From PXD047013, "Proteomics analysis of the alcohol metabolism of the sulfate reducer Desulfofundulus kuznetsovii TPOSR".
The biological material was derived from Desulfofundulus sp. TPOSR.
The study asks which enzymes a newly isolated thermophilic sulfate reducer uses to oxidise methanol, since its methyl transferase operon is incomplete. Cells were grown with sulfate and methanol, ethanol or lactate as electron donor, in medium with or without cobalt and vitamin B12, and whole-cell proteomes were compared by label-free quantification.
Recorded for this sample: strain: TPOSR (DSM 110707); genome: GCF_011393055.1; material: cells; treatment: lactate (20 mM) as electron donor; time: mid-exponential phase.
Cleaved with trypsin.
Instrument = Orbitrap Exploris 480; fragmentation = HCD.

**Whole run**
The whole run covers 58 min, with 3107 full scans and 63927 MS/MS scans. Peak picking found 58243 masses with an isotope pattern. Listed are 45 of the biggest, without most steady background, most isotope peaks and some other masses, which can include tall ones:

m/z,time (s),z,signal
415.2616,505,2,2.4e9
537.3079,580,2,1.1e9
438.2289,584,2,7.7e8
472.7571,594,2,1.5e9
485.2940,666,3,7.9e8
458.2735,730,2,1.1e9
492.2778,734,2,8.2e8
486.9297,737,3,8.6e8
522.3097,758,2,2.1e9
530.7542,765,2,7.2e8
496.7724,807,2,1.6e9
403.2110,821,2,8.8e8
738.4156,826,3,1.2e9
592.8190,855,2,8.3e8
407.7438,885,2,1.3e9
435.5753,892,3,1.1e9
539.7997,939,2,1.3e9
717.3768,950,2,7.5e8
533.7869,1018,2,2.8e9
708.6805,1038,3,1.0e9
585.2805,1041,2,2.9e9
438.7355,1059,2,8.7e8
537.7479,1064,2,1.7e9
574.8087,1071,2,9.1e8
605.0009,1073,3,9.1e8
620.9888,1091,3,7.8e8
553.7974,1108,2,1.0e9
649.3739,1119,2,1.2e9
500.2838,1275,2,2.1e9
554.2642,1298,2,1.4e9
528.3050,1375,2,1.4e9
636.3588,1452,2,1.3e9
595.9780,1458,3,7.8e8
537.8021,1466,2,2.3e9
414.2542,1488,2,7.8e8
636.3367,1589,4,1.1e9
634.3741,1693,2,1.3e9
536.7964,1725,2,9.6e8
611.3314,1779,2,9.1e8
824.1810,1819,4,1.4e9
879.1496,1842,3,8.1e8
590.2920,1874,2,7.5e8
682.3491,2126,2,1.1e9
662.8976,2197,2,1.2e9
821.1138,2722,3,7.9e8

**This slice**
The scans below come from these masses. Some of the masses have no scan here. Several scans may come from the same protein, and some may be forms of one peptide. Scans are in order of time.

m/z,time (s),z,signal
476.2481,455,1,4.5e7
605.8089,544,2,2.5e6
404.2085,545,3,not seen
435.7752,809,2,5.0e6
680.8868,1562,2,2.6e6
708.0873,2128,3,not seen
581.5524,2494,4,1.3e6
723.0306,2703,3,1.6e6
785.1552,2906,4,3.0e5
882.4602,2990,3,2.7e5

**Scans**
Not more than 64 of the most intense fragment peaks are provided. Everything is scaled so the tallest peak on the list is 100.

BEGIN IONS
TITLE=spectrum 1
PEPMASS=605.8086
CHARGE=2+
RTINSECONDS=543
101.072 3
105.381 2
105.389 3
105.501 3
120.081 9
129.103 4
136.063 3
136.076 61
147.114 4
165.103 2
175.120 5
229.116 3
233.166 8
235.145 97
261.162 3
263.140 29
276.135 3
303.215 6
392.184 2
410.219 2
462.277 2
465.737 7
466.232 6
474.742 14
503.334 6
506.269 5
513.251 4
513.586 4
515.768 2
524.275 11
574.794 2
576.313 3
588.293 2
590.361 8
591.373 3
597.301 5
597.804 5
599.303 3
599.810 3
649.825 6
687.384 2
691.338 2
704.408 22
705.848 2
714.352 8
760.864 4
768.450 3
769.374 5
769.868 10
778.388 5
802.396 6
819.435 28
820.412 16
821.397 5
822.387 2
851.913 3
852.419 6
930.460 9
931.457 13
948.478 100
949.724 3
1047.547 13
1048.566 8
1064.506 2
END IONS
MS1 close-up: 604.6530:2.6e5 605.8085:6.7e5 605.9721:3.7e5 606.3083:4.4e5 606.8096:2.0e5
Candidates: {"YVEDNSSIRK": "near certain, 99%"}
Peak annotations:
129.103,y1-H2O
136.076,imm. Y
147.114,y1
235.145,a2
263.140,b2
303.215,y2
392.184,b3
410.219,y7^2
465.737,y8-H2O^2
466.232,y8-NH3^2
474.742,y8^2
503.334,y4
515.768,y9-NH3^2
524.275,y9^2
590.361,y5
597.301,precursor-NH3^2
597.804,precursor-NH3^2 13C
687.384,y6-NH3
704.408,y6
819.435,y7
930.460,y8-H2O
931.457,y8-NH3
948.478,y8
1047.547,y9
1064.506,b9

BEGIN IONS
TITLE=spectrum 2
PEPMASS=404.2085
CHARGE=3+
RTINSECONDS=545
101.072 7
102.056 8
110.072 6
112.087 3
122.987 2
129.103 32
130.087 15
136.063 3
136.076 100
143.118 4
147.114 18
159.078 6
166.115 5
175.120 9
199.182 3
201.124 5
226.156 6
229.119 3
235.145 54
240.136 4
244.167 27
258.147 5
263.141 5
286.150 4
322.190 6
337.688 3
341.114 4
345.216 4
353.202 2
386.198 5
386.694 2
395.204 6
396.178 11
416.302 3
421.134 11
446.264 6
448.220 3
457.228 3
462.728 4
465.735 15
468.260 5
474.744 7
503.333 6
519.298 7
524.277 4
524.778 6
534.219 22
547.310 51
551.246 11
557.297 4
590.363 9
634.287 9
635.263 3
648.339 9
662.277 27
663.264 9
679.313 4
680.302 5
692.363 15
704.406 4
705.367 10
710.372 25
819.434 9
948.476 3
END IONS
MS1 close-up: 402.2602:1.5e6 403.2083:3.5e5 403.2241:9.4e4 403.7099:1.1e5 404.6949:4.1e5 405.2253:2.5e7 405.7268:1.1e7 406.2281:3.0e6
Same neutral mass as scan 1, at another charge and at about the same time. The peaks in common include scan 1's y1, y4, y5, y6, y7, y8, y8^2 and y9^2.
Candidates: {"YVEDNSSIRK": "near certain, 99%"}
Peak annotations:
102.056,imm. E
112.087,imm. R-NH3
129.103,y1-H2O
130.087,y1-NH3
136.076,imm. Y
147.114,y1
235.145,a2
263.141,b2
416.302,y3
465.735,y8-H2O^2
474.744,y8^2
503.333,y4
524.277,y9^2
590.363,y5
704.406,y6
819.434,y7
948.476,y8

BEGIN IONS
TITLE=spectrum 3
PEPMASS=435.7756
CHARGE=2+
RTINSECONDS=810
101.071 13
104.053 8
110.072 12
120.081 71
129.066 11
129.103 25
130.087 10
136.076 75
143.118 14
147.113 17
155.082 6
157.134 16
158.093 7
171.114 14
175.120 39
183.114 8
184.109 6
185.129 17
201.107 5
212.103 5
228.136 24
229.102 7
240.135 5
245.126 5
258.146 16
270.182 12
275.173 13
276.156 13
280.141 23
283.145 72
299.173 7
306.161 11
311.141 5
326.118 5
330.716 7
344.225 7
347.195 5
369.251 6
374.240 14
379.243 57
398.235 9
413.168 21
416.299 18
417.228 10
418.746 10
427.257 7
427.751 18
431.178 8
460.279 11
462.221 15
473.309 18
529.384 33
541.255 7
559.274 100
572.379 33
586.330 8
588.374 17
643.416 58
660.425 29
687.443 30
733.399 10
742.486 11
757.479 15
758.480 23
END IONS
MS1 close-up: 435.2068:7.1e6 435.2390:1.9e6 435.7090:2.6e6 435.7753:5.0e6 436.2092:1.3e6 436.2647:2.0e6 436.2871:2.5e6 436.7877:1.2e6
Candidates: {"GAVAVVVQK": "near certain, 99%"}
Peak annotations:
101.071,a2
129.066,b2
129.103,y1-H2O
130.087,y1-NH3
147.113,y1
228.136,b3
258.146,y2-NH3
270.182,internal VAV
275.173,y2
299.173,b4
369.251,internal VAVV
374.240,y3
473.309,y4
572.379,y5
643.416,y6
742.486,y7

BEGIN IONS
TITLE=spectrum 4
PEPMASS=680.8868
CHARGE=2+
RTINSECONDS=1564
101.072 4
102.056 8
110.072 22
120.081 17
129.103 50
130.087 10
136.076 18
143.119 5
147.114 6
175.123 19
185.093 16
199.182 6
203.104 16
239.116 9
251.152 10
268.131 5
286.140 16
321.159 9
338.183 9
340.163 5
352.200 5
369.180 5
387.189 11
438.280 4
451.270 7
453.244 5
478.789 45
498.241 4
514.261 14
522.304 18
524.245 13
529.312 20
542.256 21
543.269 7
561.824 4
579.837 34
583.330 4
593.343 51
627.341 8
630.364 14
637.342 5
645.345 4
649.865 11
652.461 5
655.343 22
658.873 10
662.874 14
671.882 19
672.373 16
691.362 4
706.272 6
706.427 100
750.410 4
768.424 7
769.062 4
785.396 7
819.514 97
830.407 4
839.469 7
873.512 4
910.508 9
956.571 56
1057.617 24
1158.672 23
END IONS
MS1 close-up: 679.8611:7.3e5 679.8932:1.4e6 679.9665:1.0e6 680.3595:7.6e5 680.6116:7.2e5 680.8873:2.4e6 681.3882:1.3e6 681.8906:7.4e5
Candidates: {"TTTTHLLAAIYR": "near certain, 99%"}
Peak annotations:
110.072,imm. H
136.076,imm. Y
185.093,b2-H2O
203.104,b2
239.116,internal TH
251.152,internal HL
286.140,b3-H2O
321.159,y2-NH3
338.183,y2
340.163,internal TTH
352.200,internal THL
387.189,b4-H2O
451.270,y3
453.244,internal TTHL
478.789,y8^2
514.261,a5
522.304,y4
524.245,b5-H2O
529.312,y9^2
542.256,b5
579.837,y10^2
593.343,y5
630.364,y11^2
637.342,b6-H2O
655.343,b6
671.882,precursor-H2O^2
672.373,precursor-NH3^2
706.427,y6
750.410,b7-H2O
768.424,b7
819.514,y7
839.469,b8
910.508,b9
956.571,y8
1057.617,y9
1158.672,y10

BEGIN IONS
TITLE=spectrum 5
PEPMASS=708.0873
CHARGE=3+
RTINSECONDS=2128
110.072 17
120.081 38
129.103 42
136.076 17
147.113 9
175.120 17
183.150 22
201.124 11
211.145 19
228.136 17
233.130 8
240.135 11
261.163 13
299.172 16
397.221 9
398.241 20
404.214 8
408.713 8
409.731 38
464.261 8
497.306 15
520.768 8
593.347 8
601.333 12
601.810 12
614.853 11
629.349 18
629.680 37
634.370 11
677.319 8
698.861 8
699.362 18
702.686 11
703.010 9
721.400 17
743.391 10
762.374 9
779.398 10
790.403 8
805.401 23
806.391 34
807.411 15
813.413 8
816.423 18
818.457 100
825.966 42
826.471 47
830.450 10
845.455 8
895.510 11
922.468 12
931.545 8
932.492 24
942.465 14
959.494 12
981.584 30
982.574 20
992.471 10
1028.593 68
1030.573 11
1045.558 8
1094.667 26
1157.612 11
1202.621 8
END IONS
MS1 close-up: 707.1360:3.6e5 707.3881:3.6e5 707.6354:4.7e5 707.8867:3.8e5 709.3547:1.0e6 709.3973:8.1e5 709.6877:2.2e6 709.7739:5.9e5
Candidates: {"GAVAVVVQKEIPLPSGIAFAR": "near certain, 99%"}
Peak annotations:
120.081,imm. F
175.120,y1
228.136,b3
299.172,b4
398.241,b5
409.731,y8^2
464.261,y4
497.306,b6
634.370,y6
721.400,y7
818.457,y8
931.545,y9
981.584,b10
1028.593,y10
1094.667,b11

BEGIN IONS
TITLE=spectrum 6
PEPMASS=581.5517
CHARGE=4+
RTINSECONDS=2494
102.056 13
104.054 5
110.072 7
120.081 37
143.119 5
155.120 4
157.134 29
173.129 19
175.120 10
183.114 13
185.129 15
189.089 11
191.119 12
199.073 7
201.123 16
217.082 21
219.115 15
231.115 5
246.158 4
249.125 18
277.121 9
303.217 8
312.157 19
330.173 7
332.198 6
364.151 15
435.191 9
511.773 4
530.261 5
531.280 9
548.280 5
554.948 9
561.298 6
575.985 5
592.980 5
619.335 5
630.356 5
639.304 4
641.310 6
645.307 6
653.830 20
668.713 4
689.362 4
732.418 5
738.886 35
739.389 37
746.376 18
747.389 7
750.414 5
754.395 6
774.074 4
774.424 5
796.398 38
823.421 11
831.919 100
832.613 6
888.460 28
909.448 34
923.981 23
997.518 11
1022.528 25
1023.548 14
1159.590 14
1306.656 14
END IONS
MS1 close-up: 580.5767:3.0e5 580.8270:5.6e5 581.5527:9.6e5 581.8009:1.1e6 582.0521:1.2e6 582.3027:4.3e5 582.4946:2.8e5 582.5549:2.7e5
Candidates: {"LSEFAIADGIFHLYGQEEKR": "near certain, 99%"}
Peak annotations:
102.056,imm. E
110.072,imm. H
120.081,imm. F
157.134,internal AI-CO
173.129,a2
175.120,y1
183.114,b2-H2O
185.129,internal AI
189.089,internal SE-CO
191.119,internal FA-CO
199.073,internal SE-H2O
201.123,b2
217.082,internal SE
219.115,internal FA
249.125,internal EF-CO
277.121,internal EF
303.217,y2
312.157,b3-H2O
332.198,internal FAI
364.151,internal SEF
435.191,internal SEFA
511.773,y8^2
530.261,b5-H2O
548.280,b5
554.948,y14^3
561.298,y4
653.830,y10^2
689.362,y5
738.886,y12^2
739.389,y12^2 13C
746.376,y6
796.398,y13^2
831.919,y14^2
888.460,y15^2
909.448,y7
923.981,y16^2
997.518,y17^2
1022.528,y8
1159.590,y9
1306.656,y10

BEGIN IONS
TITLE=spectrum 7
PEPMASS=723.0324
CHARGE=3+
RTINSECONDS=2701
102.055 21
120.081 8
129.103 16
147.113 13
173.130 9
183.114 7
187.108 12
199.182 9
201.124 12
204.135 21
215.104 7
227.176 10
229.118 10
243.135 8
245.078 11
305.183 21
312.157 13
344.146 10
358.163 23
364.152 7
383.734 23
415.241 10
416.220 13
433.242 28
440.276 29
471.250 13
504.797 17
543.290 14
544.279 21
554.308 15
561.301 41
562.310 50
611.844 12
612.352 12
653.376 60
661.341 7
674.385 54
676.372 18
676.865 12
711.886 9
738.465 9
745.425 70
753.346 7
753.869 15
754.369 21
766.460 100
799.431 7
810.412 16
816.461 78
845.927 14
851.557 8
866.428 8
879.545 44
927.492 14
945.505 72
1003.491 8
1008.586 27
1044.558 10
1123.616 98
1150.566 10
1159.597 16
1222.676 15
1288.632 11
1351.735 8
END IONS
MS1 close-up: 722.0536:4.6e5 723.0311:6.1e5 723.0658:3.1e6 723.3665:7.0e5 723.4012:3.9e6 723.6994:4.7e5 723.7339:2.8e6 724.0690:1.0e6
Relative to scan 6, the neutral mass is about 156.10 Da lighter. Shared peaks include scan 6's b2. Moved by the same mass: scan 6's y2 to 147.113 (y1 here), y7 to 753.346 (y6 here), y8 to 866.428 (y7 here), y9 to 1003.491 (y8 here), y10 to 1150.566 (y9 here).
Candidates: {"LSEFAIADGIFHLYGQEEK": "very likely, 90%"}
Peak annotations:
102.055,imm. E
120.081,imm. F
129.103,y1-H2O
147.113,y1
173.130,a2
183.114,b2-H2O
201.124,b2
312.157,b3-H2O
753.346,y6
753.869,y13^2
754.369,y13^2 13C
810.412,y14^2
845.927,y15^2
866.428,y7
1003.491,y8
1150.566,y9

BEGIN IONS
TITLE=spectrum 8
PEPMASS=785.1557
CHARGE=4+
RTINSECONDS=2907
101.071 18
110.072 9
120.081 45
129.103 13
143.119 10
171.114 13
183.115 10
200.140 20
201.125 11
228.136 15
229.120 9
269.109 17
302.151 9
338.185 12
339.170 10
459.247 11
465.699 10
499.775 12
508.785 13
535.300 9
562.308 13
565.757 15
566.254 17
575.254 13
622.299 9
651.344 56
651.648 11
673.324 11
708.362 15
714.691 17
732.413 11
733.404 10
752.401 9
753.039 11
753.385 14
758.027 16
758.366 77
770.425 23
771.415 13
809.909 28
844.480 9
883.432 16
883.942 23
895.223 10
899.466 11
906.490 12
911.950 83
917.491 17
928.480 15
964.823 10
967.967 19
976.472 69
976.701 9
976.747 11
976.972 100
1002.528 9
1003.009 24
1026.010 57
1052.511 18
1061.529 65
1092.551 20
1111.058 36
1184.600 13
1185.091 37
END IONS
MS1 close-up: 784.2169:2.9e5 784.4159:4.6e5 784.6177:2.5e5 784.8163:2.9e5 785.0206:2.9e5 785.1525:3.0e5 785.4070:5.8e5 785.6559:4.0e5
Candidates: {"QVQPGFLFVAVEGFTTDGHRYVEQAVSR": "very likely, 90%"}
Peak annotations:
101.071,a1
110.072,imm. H
120.081,imm. F
143.119,internal VA-CO
171.114,internal VA
200.140,a2
201.125,internal VE-CO
228.136,b2
229.120,internal VE
302.151,internal PGF
338.185,b3-H2O
339.170,b3-NH3
562.308,internal PGFLF
651.344,y11^2
770.425,b7
771.415,y7-NH3
809.909,y14^2
883.432,y15^2
911.950,y16^2
917.491,b8
967.967,y17-NH3^2
976.472,y17^2
976.972,y17^2 13C
1026.010,y18^2
1052.511,y19-H2O^2
1061.529,y19^2
1111.058,y20^2
1184.600,y21^2

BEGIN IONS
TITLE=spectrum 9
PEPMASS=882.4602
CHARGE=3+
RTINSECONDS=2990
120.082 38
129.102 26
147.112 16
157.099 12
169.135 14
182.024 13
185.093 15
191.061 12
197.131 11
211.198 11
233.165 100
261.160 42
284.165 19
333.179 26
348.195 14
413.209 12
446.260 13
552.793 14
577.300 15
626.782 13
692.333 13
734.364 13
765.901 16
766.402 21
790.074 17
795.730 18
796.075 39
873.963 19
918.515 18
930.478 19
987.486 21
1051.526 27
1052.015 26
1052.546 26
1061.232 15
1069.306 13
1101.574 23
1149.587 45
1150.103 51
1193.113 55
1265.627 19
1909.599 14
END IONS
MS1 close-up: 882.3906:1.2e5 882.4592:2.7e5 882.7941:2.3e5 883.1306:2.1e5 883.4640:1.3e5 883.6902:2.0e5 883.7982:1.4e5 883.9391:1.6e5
Candidates: {"FISPVELDVDKHAFEILDMIGEK": "near certain, 99%"}
Peak annotations:
120.082,imm. F
129.102,y1-H2O
147.112,y1
157.099,internal SP-CO
185.093,internal SP
233.165,a2
261.160,b2
333.179,y3
348.195,b3
446.260,y4
577.300,y5
692.333,y6
765.901,y13^2
766.402,y13^2 13C
930.478,y16^2
1051.526,y18^2
1149.587,y20^2
1193.113,y21^2
1265.627,y11

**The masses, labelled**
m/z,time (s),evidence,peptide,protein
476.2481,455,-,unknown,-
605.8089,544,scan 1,YVEDNSSIRK,non-specific serine/threonine protein kinase (A0A1M6EVT3)
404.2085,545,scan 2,YVEDNSSIRK,non-specific serine/threonine protein kinase (A0A1M6EVT3)
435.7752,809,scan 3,GAVAVVVQK,murE
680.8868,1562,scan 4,TTTTHLLAAIYR,murE
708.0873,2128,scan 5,GAVAVVVQKEIPLPSGIAFAR,murE
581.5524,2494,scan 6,LSEFAIADGIFHLYGQEEKR,non-specific serine/threonine protein kinase (A0A1M6EVT3)
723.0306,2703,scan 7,LSEFAIADGIFHLYGQEEK,non-specific serine/threonine protein kinase (A0A1M6EVT3)
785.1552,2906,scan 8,QVQPGFLFVAVEGFTTDGHRYVEQAVSR,murE
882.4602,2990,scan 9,FISPVELDVDKHAFEILDMIGEK,non-specific serine/threonine protein kinase (A0A1M6EVT3)

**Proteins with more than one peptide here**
- Scans 1, 2, 6, 7 and 9: 4 peptides of non-specific serine/threonine protein kinase (SAMN02745219_01301, A0A1M6EVT3, Desulfofundulus thermosubterraneus). These scans cover residues 168-187, 324-346 and 419-428 of its 467 residues.
- Scans 3, 4, 5 and 8: 4 peptides of UDP-N-acetylmuramoyl-L-alanyl-D-glutamate--2,6-diaminopimelate ligase (murE, A0A1M6CC27, Desulfofundulus thermosubterraneus). These scans cover residues 31-79 and 114-125 of its 493 residues.